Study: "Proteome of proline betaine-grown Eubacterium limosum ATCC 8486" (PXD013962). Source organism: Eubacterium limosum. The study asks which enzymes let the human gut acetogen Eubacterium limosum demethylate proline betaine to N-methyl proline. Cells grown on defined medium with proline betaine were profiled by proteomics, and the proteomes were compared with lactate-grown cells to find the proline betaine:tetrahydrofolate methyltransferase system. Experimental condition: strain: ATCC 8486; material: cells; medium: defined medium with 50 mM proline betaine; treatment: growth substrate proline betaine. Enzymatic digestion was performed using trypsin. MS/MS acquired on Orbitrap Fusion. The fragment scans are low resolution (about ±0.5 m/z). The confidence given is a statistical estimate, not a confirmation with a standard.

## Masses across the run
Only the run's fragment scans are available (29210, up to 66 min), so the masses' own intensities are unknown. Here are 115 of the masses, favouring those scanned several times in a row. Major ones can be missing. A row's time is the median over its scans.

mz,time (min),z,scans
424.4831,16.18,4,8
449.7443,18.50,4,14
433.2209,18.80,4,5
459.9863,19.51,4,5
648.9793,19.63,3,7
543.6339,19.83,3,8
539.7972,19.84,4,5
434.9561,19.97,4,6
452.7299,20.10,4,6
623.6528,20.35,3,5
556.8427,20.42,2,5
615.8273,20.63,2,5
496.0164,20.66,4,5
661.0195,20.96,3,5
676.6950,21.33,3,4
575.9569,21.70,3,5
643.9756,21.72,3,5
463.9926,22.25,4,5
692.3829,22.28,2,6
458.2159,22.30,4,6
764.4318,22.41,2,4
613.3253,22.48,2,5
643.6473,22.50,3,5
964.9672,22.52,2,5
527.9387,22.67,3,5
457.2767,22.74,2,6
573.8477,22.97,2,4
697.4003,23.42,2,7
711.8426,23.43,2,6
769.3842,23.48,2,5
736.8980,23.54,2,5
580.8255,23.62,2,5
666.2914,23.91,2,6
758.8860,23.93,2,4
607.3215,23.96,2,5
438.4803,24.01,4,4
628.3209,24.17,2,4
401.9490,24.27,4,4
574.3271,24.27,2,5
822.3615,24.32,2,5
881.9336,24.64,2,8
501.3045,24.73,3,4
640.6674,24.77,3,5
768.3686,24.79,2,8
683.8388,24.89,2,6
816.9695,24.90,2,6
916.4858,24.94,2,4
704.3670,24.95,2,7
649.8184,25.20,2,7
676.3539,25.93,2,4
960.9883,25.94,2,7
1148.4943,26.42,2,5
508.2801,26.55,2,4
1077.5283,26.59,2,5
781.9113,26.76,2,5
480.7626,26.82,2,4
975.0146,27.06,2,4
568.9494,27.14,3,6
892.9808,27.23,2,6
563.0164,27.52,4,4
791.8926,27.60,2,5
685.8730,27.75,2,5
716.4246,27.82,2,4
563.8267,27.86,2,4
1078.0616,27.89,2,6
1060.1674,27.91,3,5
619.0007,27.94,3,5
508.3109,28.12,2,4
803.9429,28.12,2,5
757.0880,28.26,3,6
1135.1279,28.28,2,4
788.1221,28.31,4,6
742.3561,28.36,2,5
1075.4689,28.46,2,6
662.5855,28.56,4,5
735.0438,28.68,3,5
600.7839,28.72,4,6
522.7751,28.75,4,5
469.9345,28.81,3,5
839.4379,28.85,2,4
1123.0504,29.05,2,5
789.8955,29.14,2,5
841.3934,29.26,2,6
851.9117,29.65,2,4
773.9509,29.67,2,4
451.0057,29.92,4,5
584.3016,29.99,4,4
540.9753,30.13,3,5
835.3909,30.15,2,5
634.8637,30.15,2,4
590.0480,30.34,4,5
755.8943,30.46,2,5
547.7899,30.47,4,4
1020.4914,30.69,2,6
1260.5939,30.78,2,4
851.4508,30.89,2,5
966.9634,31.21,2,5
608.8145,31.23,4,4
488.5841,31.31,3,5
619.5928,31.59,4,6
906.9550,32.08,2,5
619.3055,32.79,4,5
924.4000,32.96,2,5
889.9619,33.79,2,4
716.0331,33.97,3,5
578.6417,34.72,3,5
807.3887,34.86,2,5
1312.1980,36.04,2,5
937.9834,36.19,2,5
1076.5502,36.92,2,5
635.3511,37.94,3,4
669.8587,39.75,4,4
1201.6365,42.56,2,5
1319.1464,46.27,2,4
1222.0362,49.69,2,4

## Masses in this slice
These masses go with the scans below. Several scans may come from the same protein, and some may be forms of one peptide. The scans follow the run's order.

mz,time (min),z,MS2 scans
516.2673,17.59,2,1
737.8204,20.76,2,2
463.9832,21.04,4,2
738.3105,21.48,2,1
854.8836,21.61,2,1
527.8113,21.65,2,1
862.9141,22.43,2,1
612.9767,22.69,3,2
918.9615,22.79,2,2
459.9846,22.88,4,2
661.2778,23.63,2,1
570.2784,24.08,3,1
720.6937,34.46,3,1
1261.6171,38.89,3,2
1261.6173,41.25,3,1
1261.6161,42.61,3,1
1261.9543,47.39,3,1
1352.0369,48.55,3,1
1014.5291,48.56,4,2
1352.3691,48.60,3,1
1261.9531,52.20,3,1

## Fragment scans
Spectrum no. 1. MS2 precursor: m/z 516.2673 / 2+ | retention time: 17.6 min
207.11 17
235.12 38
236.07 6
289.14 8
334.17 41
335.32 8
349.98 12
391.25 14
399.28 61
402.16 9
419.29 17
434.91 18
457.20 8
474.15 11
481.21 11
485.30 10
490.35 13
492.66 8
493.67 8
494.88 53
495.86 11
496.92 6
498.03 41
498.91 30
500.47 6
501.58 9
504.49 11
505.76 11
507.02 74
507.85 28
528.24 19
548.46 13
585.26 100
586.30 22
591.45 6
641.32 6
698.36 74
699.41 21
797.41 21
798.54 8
Ranked matches:
1. YAVIGHSER, probability 99%
Source protein: Triosephosphate isomerase (tpiA, A0AAC9QR18)
Fragment annotation:
585.26	y5
507.02	parent-H2O++
698.36	y6
399.28	y7++
334.17	b3
235.12	b2
586.30	y5 M+1
797.41	y7
699.41	y6 M+1
528.24	y4
434.91	y8++
207.11	a2
419.29	a4
391.25	y3
349.98	y6++
798.54	y7 M+1
641.32	b6

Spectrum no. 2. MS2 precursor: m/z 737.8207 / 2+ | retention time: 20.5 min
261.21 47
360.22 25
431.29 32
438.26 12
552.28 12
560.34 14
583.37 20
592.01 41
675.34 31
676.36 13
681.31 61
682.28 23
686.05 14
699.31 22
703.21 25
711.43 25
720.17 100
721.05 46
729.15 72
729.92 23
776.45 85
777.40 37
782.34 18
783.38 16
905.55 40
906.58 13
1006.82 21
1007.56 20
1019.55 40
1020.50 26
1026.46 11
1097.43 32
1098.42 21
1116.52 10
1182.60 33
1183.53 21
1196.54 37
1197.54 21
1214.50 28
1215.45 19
Ranked matches:
1. EYYNETDEAVNK, probability 99%
Source protein: Triosephosphate isomerase (tpiA, A0AAC9QR18)
Fragment annotation:
776.45	y7
729.15	parent-H2O++
681.31	b5-H2O
261.21	y2
592.01	y10++
905.55	y8
1019.55	y9
777.40	y7 M+1
1196.54	b10-H2O
1182.60	y10
1097.43	b9-H2O
431.29	y4
675.34	y6
1214.50	b10
1020.50	y9 M+1
360.22	y3
699.31	b5
1183.53	y10 M+1
1215.45	b10 M+1
782.34	b6-H2O
560.34	y5
676.36	y6 M+1
906.58	y8 M+1
552.28	b4-H2O
438.26	b3-H2O
1026.46	b8-H2O

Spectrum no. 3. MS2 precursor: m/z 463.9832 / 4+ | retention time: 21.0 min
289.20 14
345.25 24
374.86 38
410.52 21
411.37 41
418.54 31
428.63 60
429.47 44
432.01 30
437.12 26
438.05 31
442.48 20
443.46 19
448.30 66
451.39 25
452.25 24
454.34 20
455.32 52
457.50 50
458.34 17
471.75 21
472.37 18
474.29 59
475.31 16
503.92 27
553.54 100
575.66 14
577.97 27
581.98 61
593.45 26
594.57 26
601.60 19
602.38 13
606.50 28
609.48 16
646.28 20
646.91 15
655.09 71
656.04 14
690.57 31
Ranked matches:
1. KTIEEM(+15.99)YGKDPAEAVR, probability 99%
Source protein: Triosephosphate isomerase (tpiA, A0AAC9QR18)
Fragment annotation:
553.54	y10++
655.09	b11++
474.29	y4
374.86	b6++
418.54	y11+++
690.57	b12++
606.50	b10++
345.25	y3
471.75	y9++
454.34	b4-H2O
472.37	b4
475.31	y4 M+1

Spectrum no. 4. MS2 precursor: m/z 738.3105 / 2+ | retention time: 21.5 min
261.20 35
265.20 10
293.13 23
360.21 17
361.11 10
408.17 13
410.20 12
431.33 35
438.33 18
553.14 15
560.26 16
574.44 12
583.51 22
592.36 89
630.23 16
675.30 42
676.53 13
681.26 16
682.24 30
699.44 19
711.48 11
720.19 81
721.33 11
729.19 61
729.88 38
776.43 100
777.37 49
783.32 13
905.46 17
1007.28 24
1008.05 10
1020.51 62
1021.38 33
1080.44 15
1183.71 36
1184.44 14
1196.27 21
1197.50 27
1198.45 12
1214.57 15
Relative to scan 2, this peptide measures about 0.98 Da heavier. Recurring here: scan 2's y2, y3, y4, y5, y6, y7, y8 and y10++.
Ranked matches:
1. EYYN(+0.98)ETDEAVNK, probability 98%
Source protein: Triosephosphate isomerase (tpiA, A0AAC9QR18)
Fragment annotation:
776.43	y7
592.36	y10++
1020.51	y9
729.19	parent-H2O++
777.37	y7 M+1
675.30	y6
1183.71	y10
261.20	y2
431.33	y4
1021.38	y9 M+1
682.24	b5-H2O
1197.50	b10-H2O
293.13	b2
583.51	y10-H2O++
438.33	b3-H2O
360.21	y3
905.46	y8
560.26	y5
553.14	b4-H2O
783.32	b6-H2O
265.20	a2

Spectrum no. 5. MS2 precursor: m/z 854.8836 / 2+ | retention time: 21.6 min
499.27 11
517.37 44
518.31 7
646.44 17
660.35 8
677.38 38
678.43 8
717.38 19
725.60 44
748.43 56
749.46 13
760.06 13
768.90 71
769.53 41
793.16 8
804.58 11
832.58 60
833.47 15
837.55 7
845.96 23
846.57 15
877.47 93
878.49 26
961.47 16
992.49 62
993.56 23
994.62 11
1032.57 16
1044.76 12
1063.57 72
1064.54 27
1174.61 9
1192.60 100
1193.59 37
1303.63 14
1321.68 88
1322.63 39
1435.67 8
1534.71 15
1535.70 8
Ranked matches:
1. TASKEEADEAC(+57.02)GWVR, probability 99%
Source protein: Triosephosphate isomerase (tpiA, A0AAC9QR18)
Fragment annotation:
1192.60	y10
877.47	y7
1321.68	y11
1063.57	y9
768.90	y13++
992.49	y8
832.58	b8
748.43	y6
517.37	y4 or b5
725.60	y12++
1322.63	y11 M+1
677.38	y5
1193.59	y10 M+1
1064.54	y9 M+1
878.49	y7 M+1
993.56	y8 M+1
845.96	parent-H2O++
717.38	b7
646.44	b6
1032.57	b10
961.47	b9
833.47	b8 M+1
1534.71	b14
1303.63	y11-H2O
749.46	y6 M+1
760.06	y13-H2O++
499.27	b5-H2O or y4-H2O
804.58	y14++
1174.61	y10-H2O or b11-H2O
660.35	y5-NH3
1435.67	b13
678.43	y5 M+1
1535.70	b14 M+1

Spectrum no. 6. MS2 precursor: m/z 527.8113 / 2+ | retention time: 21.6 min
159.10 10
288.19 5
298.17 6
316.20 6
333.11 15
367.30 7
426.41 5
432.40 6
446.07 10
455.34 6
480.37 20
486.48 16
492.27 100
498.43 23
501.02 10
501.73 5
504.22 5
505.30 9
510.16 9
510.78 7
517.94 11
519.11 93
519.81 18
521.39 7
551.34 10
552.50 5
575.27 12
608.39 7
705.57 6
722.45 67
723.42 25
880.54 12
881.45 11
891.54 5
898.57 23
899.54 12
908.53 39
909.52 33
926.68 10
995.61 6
Ranked matches:
1. RPIIAGNWK, probability 99%
Source protein: Triosephosphate isomerase (tpiA, A0AAC9QR18)
Fragment annotation:
519.11	parent-H2O++
722.45	b7
908.53	b8
723.42	b7 M+1
898.57	y8
480.37	b4
333.11	y2
899.54	y8 M+1
575.27	y5
880.54	a8 or y8-H2O
551.34	b5
159.10	imm W
367.30	b3
608.39	b6
316.20	y2-NH3
288.19	y5++
504.22	y4
552.50	b5 M+1
891.54	b8-NH3

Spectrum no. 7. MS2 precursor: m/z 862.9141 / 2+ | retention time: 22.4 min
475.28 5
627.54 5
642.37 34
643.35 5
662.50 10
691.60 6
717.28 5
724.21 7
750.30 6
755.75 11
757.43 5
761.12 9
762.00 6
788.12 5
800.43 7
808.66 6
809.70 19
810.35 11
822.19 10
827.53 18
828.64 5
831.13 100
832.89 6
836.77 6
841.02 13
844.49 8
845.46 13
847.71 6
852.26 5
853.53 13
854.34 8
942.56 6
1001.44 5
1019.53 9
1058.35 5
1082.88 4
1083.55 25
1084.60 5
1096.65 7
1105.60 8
Ranked matches:
1. TIEEM(+15.99)YGKDPAEAVR, probability 90%
Source protein: Triosephosphate isomerase (tpiA, A0AAC9QR18)
Fragment annotation:
642.37	y6
1083.55	b9
755.75	y13++
822.19	b7-H2O
1105.60	y10
942.56	y9
643.35	y6 M+1
1084.60	b9 M+1
757.43	y7

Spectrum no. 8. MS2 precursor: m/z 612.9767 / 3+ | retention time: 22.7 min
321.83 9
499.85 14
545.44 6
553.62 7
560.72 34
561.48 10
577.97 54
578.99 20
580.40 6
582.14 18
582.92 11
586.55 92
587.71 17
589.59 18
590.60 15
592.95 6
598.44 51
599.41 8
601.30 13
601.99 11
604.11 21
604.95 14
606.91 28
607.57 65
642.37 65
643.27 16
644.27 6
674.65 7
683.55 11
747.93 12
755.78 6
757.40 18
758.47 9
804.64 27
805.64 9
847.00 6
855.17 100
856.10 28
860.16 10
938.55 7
Ranked matches:
1. KTIEEMYGKDPAEAVR, probability 99%
Source protein: Triosephosphate isomerase (tpiA, A0AAC9QR18)
Fragment annotation:
855.17	y15++
642.37	y6
598.44	b10++
804.64	y14++
757.40	y7
643.27	y6 M+1
601.30	b5
747.93	y13++
683.55	y12++
758.47	y7 M+1
321.83	y6++
553.62	y10++
545.44	y5

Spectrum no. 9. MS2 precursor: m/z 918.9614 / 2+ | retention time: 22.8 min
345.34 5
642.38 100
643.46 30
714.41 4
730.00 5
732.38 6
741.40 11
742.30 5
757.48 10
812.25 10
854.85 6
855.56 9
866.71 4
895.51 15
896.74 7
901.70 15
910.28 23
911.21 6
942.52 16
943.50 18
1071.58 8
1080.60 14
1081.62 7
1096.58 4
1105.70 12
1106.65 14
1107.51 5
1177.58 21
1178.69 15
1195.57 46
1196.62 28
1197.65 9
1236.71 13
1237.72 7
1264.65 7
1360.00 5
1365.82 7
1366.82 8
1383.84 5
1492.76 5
The same neutral mass as scan 8, in a different charge state and at about the same time. Shared peaks include scan 8's y6, y7 and y15++.
Ranked matches:
1. KTIEEMYGKDPAEAVR, probability 99%
Source protein: Triosephosphate isomerase (tpiA, A0AAC9QR18)
Fragment annotation:
642.38	y6
1195.57	b10
643.46	y6 M+1
1196.62	b10 M+1
910.28	parent-H2O++
1177.58	b10-H2O
942.52	y9
895.51	b7
1080.60	b9
1236.71	y11
1105.70	y10
757.48	y7
1264.65	a11
1365.82	y12
1237.72	y11 M+1
1081.62	b9 M+1
854.85	y15++
732.38	b6
345.34	y3
1492.76	b13
714.41	b6-H2O

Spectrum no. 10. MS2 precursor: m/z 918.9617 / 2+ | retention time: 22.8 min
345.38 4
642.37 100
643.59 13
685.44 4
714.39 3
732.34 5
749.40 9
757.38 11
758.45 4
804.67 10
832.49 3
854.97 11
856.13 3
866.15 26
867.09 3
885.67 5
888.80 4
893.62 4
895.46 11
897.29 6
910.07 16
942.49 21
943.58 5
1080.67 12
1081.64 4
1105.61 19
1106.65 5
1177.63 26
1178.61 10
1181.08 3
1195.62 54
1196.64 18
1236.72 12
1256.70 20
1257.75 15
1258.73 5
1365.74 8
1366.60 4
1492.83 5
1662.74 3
The same neutral mass as scan 8, in a different charge state and at about the same time. The peaks in common include scan 8's y6, y7, y14++ and y15++.
Ranked matches:
1. KTIEEMYGKDPAEAVR, probability 99%
Source protein: Triosephosphate isomerase (tpiA, A0AAC9QR18)
Fragment annotation:
642.37	y6
1195.62	b10
1177.63	b10-H2O
942.49	y9
1105.61	y10
1196.64	b10 M+1
910.07	parent-H2O++
1236.72	y11
1080.67	b9
854.97	y15++
757.38	y7
895.46	b7
804.67	y14++
1365.74	y12
1492.83	b13
943.58	y9 M+1
885.67	y8
732.34	b6
1106.65	y10 M+1
345.38	y3
758.45	y7 M+1
1366.60	y12 M+1
1081.64	b9 M+1
1662.74	b15
714.39	b6-H2O

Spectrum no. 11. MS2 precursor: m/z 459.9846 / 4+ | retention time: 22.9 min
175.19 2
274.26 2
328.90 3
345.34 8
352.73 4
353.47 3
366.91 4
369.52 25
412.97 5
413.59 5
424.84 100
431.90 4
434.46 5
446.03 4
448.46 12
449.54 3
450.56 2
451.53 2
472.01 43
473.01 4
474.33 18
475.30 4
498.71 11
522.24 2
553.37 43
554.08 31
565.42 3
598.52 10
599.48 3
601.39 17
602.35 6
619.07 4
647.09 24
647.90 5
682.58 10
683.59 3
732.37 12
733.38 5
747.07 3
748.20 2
Same neutral mass as scan 8, in a different charge state and at about the same time. The peaks in common include scan 8's b5, b10++ and y10++.
Ranked matches:
1. KTIEEMYGKDPAEAVR, probability 99%
Source protein: Triosephosphate isomerase (tpiA, A0AAC9QR18)
Fragment annotation:
472.01	y9++
553.37	y10++
369.52	y10+++
647.09	b11++
474.33	y4
601.39	b5
448.46	b7++
732.37	b6
682.58	b12++
598.52	b10++
345.34	y3
602.35	b5 M+1
733.38	b6 M+1
619.07	y11++
475.30	y4 M+1
366.91	b6++
747.07	b13++
274.26	y2
175.19	y1

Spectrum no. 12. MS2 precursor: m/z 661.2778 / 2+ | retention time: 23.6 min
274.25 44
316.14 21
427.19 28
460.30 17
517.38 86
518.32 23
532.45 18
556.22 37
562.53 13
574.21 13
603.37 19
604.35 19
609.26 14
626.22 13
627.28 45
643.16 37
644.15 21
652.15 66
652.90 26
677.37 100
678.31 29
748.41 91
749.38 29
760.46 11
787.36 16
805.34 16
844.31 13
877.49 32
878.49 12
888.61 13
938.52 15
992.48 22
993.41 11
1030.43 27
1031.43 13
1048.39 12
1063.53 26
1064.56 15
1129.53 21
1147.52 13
Against scan 5, the neutral mass is about 387.21 Da lighter. Shared peaks include that scan's y5, y6, y7, y8 and y9. Moved by the same mass, divided by the ion's charge: scan 5's b9 to 574.21 (b5 here), b13 to 1048.39 (b9 here), b14 to 1147.52 (b10 here), y12++ to 532.45 (y9++ here).
Ranked matches:
1. EEADEAC(+57.02)GWVR, probability 99%
Source protein: Triosephosphate isomerase (tpiA, A0AAC9QR18)
Fragment annotation:
677.37	y5
748.41	y6
517.38	y4
652.15	parent-H2O++
627.28	b6-H2O
274.25	y2
556.22	b5-H2O
877.49	y7
678.31	y5 M+1
749.38	y6 M+1
427.19	b4-H2O
1030.43	b9-H2O
1063.53	y9
518.32	y4 M+1
992.48	y8
1129.53	b10-H2O
532.45	y9++
460.30	y3
787.36	b7-H2O
805.34	b7
1064.56	y9 M+1
574.21	b5
1147.52	b10
844.31	b8-H2O
1031.43	b9-H2O M+1
878.49	y7 M+1
1048.39	b9
993.41	y8 M+1

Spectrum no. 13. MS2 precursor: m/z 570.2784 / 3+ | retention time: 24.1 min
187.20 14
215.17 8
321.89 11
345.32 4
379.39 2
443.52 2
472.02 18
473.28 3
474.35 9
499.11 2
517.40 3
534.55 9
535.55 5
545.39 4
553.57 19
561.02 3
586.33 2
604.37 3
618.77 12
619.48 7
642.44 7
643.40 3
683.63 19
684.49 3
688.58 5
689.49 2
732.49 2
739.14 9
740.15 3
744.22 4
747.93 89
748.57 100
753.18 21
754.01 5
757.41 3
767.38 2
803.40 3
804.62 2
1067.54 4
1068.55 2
Against scan 7, this peptide measures about 16.00 Da lighter. Recurring here: that scan's y6 and y7. Moved by the same mass, divided by the ion's charge: scan 7's b9 to 1067.54, y13++ to 747.93.
Ranked matches:
1. TIEEMYGKDPAEAVR, probability 99%
Source protein: Triosephosphate isomerase (tpiA, A0AAC9QR18)
Fragment annotation:
747.93	y13++
553.57	y10++
683.63	y12++
472.02	y9++
187.20	a2
618.77	y11++ or b11++
321.89	y6++
534.55	b9++
739.14	y13-H2O++
474.35	y4
215.17	b2
642.44	y6
1067.54	b9
345.32	y3
545.39	y5
604.37	b5
757.41	y7
473.28	b4
643.40	y6 M+1
767.38	b6
443.52	y8++
1068.55	b9 M+1
379.39	y7++
586.33	b5-H2O

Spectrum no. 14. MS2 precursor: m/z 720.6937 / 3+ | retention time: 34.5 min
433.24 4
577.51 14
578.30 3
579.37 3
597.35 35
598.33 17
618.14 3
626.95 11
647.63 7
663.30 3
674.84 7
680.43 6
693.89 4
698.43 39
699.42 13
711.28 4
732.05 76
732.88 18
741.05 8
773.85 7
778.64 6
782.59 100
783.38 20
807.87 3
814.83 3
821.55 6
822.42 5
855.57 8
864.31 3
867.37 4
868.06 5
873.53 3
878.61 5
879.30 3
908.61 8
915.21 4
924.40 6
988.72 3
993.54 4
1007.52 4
Ranked matches:
1. ALELGLTPIVC(+57.02)C(+57.02)GETLEER, probability 99%
Source protein: Triosephosphate isomerase (tpiA, A0AAC9QR18)
Fragment annotation:
782.59	y13++
732.05	y12++
698.43	b7
597.35	b6
598.33	b6 M+1
577.51	y9++
699.42	b7 M+1
626.95	y10++
908.61	b9
680.43	b7-H2O
867.37	y15++
433.24	y3
988.72	y17++
579.37	b6-H2O

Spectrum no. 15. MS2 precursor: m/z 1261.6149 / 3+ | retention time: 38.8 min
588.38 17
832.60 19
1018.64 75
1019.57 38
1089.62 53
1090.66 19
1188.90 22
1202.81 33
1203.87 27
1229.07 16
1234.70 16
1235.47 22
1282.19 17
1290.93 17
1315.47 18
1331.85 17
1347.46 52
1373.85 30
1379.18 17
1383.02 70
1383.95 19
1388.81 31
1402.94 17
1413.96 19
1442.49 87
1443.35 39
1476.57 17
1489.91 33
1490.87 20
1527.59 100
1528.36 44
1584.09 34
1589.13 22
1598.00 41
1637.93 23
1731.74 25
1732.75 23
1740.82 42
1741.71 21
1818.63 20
Ranked matches:
1. LTEGTNIGIGAQN(+0.98)MHYETSGAFTGEIAGEMLTAIGVK, probability 55%
2. LTEGTNIGIGAQ(+0.98)NMHYETSGAFTGEIAGEMLTAIGVK, probability 15%
3. LTEGTN(+0.98)IGIGAQNMHYETSGAFTGEIAGEMLTAIGVK, probability 10%
Source protein: Triosephosphate isomerase (tpiA, A0AAC9QR18), if the peptide is right
Fragment annotation (best match):
1527.59	y30++
1442.49	y28++
1018.64	y10
1383.02	b27++
1089.62	y11
1347.46	b26++
1740.82	b34++
1598.00	b31++
1019.57	y10 M+1
1584.09	y31++
1489.91	y15
1202.81	y12
1388.81	y14
1203.87	y12 M+1
1490.87	y15 M+1
832.60	y8
1090.66	y11 M+1
1282.19	b25-H2O++
1290.93	b25++
1402.94	b28-H2O++
588.38	y6 or a6
1331.85	y13
1476.57	b29++

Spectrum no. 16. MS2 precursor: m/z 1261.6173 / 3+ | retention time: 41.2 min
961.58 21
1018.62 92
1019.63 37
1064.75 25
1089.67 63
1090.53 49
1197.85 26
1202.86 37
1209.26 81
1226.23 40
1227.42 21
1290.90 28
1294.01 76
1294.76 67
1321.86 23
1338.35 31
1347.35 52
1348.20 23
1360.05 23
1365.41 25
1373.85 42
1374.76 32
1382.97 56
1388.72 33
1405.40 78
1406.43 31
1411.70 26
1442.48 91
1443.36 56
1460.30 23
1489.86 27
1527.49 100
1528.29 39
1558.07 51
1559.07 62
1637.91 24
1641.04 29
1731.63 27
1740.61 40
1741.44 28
Ranked matches:
1. LTEGTNIGIGAQNMHYETSGAFTGEIAGEMLTAIGVK via the M+1 peak, probability 70%
2. LTEGTNIGIGAQN(+0.98)MHYETSGAFTGEIAGEMLTAIGVK, probability 10%
3. LTEGTN(+0.98)IGIGAQNMHYETSGAFTGEIAGEMLTAIGVK, probability 5%
Source protein: Triosephosphate isomerase (tpiA, A0AAC9QR18)
Fragment annotation (best match):
1527.49	y30++
1018.62	y10
1442.48	y28++
1089.67	y11
1382.97	b27++
1347.35	b26++
1090.53	y11 M+1
1740.61	b34++
1226.23	b24++
1019.63	y10 M+1
1202.86	y12
1388.72	y14
1641.04	y32++
1290.90	b25++
1489.86	y15
1731.63	b34-H2O++
1197.85	b23++
1064.75	b21-H2O++
961.58	y9

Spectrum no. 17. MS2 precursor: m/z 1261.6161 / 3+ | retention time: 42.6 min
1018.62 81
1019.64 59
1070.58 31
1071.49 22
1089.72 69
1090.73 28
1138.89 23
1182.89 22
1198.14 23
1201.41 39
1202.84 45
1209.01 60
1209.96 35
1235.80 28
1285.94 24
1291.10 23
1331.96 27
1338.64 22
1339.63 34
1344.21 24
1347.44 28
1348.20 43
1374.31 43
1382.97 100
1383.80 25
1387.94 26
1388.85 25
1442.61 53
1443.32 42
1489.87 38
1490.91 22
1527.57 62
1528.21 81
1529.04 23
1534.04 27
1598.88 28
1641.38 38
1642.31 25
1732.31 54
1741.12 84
Ranked matches:
1. LTEGTNIGIGAQN(+0.98)MHYETSGAFTGEIAGEMLTAIGVK, probability 50%
2. LTEGTNIGIGAQ(+0.98)NMHYETSGAFTGEIAGEMLTAIGVK, probability 15%
3. LTEGTN(+0.98)IGIGAQNMHYETSGAFTGEIAGEMLTAIGVK, probability 10%
Source protein: Triosephosphate isomerase (tpiA, A0AAC9QR18), if the peptide is right
Fragment annotation (best match):
1741.12	b34++
1018.62	y10
1528.21	y30++
1089.72	y11
1019.64	y10 M+1
1442.61	y28++
1202.84	y12
1489.87	y15
1641.38	y32++
1090.73	y11 M+1
1331.96	y13
1388.85	y14
1198.14	b23++
1291.10	b25++
1338.64	b26-H2O++
1490.91	y15 M+1
1182.89	y23-H2O++

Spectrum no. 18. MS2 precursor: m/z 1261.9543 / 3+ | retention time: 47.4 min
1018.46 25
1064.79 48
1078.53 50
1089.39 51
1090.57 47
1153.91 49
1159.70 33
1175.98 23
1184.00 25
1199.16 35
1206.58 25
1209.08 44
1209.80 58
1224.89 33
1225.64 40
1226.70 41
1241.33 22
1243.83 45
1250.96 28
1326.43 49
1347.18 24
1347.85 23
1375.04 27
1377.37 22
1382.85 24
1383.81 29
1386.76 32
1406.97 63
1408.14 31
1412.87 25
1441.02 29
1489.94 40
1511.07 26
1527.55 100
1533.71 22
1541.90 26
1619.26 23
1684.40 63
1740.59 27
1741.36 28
Ranked matches:
1. LTEGTNIGIGAQNMHYETSGAFTGEIAGEMLTAIGVK via the M+2 peak, probability 60%
Source protein: Triosephosphate isomerase (tpiA, A0AAC9QR18), if the peptide is right
Fragment annotation:
1527.55	y30++
1089.39	y11
1489.94	y15
1740.59	b34++
1018.46	y10
1382.85	b27++
1347.18	b26++

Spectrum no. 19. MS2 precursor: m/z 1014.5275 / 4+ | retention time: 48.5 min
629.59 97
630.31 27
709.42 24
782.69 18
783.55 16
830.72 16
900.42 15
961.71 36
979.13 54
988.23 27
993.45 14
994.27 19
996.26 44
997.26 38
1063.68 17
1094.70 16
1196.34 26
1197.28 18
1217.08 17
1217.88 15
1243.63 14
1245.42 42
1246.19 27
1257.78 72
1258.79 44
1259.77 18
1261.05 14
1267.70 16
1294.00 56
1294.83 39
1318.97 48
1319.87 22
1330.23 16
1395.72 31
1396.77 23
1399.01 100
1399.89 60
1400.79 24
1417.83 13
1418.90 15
Ranked matches:
1. DINEAAALINELKPLVEGAEAEVVFC(+57.02)PPYVDLVEAVR via the M+2 peak, probability 55%
Source protein: Triosephosphate isomerase (tpiA, A0AAC9QR18), if the peptide is right
Fragment annotation:
1399.01	b26++
629.59	y11++
1257.78	y11
1318.97	b25++
1258.79	y11 M+1
1245.42	b24++
1395.72	b13
709.42	y12++
1396.77	b13 M+1
1063.68	y9
1267.70	b12
900.42	y8
1418.90	y12 M+1
1417.83	y12

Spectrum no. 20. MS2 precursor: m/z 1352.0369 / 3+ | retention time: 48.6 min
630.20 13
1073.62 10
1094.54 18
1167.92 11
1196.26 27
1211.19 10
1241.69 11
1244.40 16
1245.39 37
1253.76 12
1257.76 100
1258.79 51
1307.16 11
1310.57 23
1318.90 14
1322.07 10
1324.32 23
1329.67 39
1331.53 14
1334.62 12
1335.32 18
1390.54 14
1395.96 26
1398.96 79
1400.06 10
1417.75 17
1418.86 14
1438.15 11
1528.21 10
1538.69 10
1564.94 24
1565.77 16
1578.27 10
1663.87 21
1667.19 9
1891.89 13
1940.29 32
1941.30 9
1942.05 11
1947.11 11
Ranked matches:
1. DINEAAALINELKPLVEGAEAEVVFC(+57.02)PPYVDLVEAVR via the M+1 peak, probability 60%
Source protein: Triosephosphate isomerase (tpiA, A0AAC9QR18), if the peptide is right
Fragment annotation:
1257.76	y11
1398.96	b26++
1258.79	y11 M+1
1329.67	y24++
1245.39	b24++
1940.29	b36++
1395.96	b13
1564.94	y13
1663.87	y14
1417.75	y12
1565.77	y13 M+1
1318.90	b25++
1418.86	y12 M+1
1891.89	y16

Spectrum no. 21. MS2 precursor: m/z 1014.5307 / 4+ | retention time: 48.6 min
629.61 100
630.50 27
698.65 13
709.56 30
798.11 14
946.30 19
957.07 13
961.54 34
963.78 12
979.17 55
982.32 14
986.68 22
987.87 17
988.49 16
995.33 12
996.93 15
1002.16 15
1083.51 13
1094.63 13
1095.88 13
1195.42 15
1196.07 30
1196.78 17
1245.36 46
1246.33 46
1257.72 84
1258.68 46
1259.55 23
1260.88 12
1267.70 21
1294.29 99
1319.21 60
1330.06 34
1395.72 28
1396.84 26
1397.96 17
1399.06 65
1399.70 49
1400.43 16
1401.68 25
Ranked matches:
1. DINEAAALINELKPLVEGAEAEVVFC(+57.02)PPYVDLVEAVR via the M+2 peak, probability 90%
Source protein: Triosephosphate isomerase (tpiA, A0AAC9QR18)
Fragment annotation:
629.61	y11++
1257.72	y11
1399.06	b26++
1258.68	y11 M+1
1245.36	b24++
1330.06	y24++
709.56	y12++
1196.07	b23++
1395.72	b13
1396.84	b13 M+1
1267.70	b12
946.30	b18++
698.65	b13++

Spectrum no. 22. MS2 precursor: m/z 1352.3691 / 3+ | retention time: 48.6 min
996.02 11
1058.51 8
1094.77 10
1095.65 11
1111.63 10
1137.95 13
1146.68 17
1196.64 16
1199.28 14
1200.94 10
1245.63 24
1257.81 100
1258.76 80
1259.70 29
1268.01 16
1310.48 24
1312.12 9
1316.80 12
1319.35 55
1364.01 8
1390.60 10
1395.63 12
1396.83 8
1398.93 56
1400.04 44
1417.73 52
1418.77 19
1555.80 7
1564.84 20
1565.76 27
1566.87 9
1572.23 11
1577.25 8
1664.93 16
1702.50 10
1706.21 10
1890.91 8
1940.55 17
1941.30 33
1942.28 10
Ranked matches:
1. DINEAAALINELKPLVEGAEAEVVFC(+57.02)PPYVDLVEAVR via the M+2 peak, probability 40%
2. DINEAAALIN(+0.98)ELKPLVEGAEAEVVFC(+57.02)PPYVDLVEAVR via the M+1 peak, probability 10%
3. DIN(+0.98)EAAALINELKPLVEGAEAEVVFC(+57.02)PPYVDLVEAVR via the M+1 peak, probability 5%
Source protein: Triosephosphate isomerase (tpiA, A0AAC9QR18), if the peptide is right
Fragment annotation (best match):
1257.81	y11
1258.76	y11 M+1
1398.93	b26++
1417.73	y12
1245.63	b24++
1564.84	y13
1418.77	y12 M+1
1395.63	b13
1572.23	y28++
1396.83	b13 M+1
1577.25	b29++

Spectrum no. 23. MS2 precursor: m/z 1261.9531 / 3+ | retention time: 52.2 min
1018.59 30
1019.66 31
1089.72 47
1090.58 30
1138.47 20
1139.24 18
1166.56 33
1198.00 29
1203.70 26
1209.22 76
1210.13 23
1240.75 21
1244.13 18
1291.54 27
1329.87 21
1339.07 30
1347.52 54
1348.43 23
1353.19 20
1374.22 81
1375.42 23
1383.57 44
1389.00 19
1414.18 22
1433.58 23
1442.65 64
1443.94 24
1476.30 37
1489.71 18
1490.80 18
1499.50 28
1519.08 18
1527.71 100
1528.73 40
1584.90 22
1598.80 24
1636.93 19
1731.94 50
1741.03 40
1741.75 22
Ranked matches:
1. LTEGTNIGIGAQN(+0.98)MHYETSGAFTGEIAGEMLTAIGVK via the M+1 peak, probability 70%
2. LTEGTNIGIGAQ(+0.98)NMHYETSGAFTGEIAGEMLTAIGVK via the M+1 peak, probability 20%
Source protein: Triosephosphate isomerase (tpiA, A0AAC9QR18)
Fragment annotation (best match):
1527.71	y30++
1374.22	b27-H2O++
1442.65	y28++
1347.52	b26++
1731.94	b34-H2O++
1089.72	y11
1383.57	b27++ or b14-H2O
1741.03	b34++
1476.30	b29++
1018.59	y10
1090.58	y11 M+1
1198.00	b23++
1499.50	y29++
1291.54	b25++
1414.18	y27++
1138.47	b22-H2O++ or b12-NH3
1636.93	y16
1489.71	y15
1490.80	y15 M+1

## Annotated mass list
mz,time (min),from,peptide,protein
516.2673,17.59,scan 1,YAVIGHSER,tpiA
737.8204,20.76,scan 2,EYYNETDEAVNK,tpiA
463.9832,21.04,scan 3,KTIEEM(+15.99)YGKDPAEAVR,tpiA
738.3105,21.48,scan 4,EYYN(+0.98)ETDEAVNK,tpiA
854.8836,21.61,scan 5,TASKEEADEAC(+57.02)GWVR,tpiA
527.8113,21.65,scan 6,RPIIAGNWK,tpiA
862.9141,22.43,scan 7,TIEEM(+15.99)YGKDPAEAVR,tpiA
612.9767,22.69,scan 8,KTIEEMYGKDPAEAVR,tpiA
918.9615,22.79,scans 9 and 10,KTIEEMYGKDPAEAVR,tpiA
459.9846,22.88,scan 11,KTIEEMYGKDPAEAVR,tpiA
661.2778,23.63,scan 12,EEADEAC(+57.02)GWVR,tpiA
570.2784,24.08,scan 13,TIEEMYGKDPAEAVR,tpiA
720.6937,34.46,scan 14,ALELGLTPIVC(+57.02)C(+57.02)GETLEER,tpiA
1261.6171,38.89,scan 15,LTEGTNIGIGAQN(+0.98)MHYETSGAFTGEIAGEMLTAIGVK (uncertain),"tpiA, if the peptide is right"
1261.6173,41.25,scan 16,LTEGTNIGIGAQNMHYETSGAFTGEIAGEMLTAIGVK via the M+1 peak (modification uncertain),tpiA
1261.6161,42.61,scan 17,LTEGTNIGIGAQN(+0.98)MHYETSGAFTGEIAGEMLTAIGVK (only a guess),"tpiA, if the peptide is right"
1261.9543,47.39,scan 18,LTEGTNIGIGAQNMHYETSGAFTGEIAGEMLTAIGVK via the M+2 peak (uncertain),"tpiA, if the peptide is right"
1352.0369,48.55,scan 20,DINEAAALINELKPLVEGAEAEVVFC(+57.02)PPYVDLVEAVR via the M+1 peak (uncertain),"tpiA, if the peptide is right"
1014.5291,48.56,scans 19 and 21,DINEAAALINELKPLVEGAEAEVVFC(+57.02)PPYVDLVEAVR via the M+2 peak,tpiA
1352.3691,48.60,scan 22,DINEAAALINELKPLVEGAEAEVVFC(+57.02)PPYVDLVEAVR via the M+2 peak (only a guess),"tpiA, if the peptide is right"
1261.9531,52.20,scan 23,LTEGTNIGIGAQN(+0.98)MHYETSGAFTGEIAGEMLTAIGVK via the M+1 peak (uncertain),tpiA

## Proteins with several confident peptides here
- Scans 1, 2, 3, 4, 5, 6, 7, 8, 9, 10, 11, 12, 13, 14, 16, 21 and 23: 10 peptides of Triosephosphate isomerase (tpiA, A0AAC9QR18). These scans cover residues 4-12, 16-98, 100-111, 116-134 and 175-205 of its 246 residues. Scans 15, 17, 18, 19, 20 and 22 may belong here too.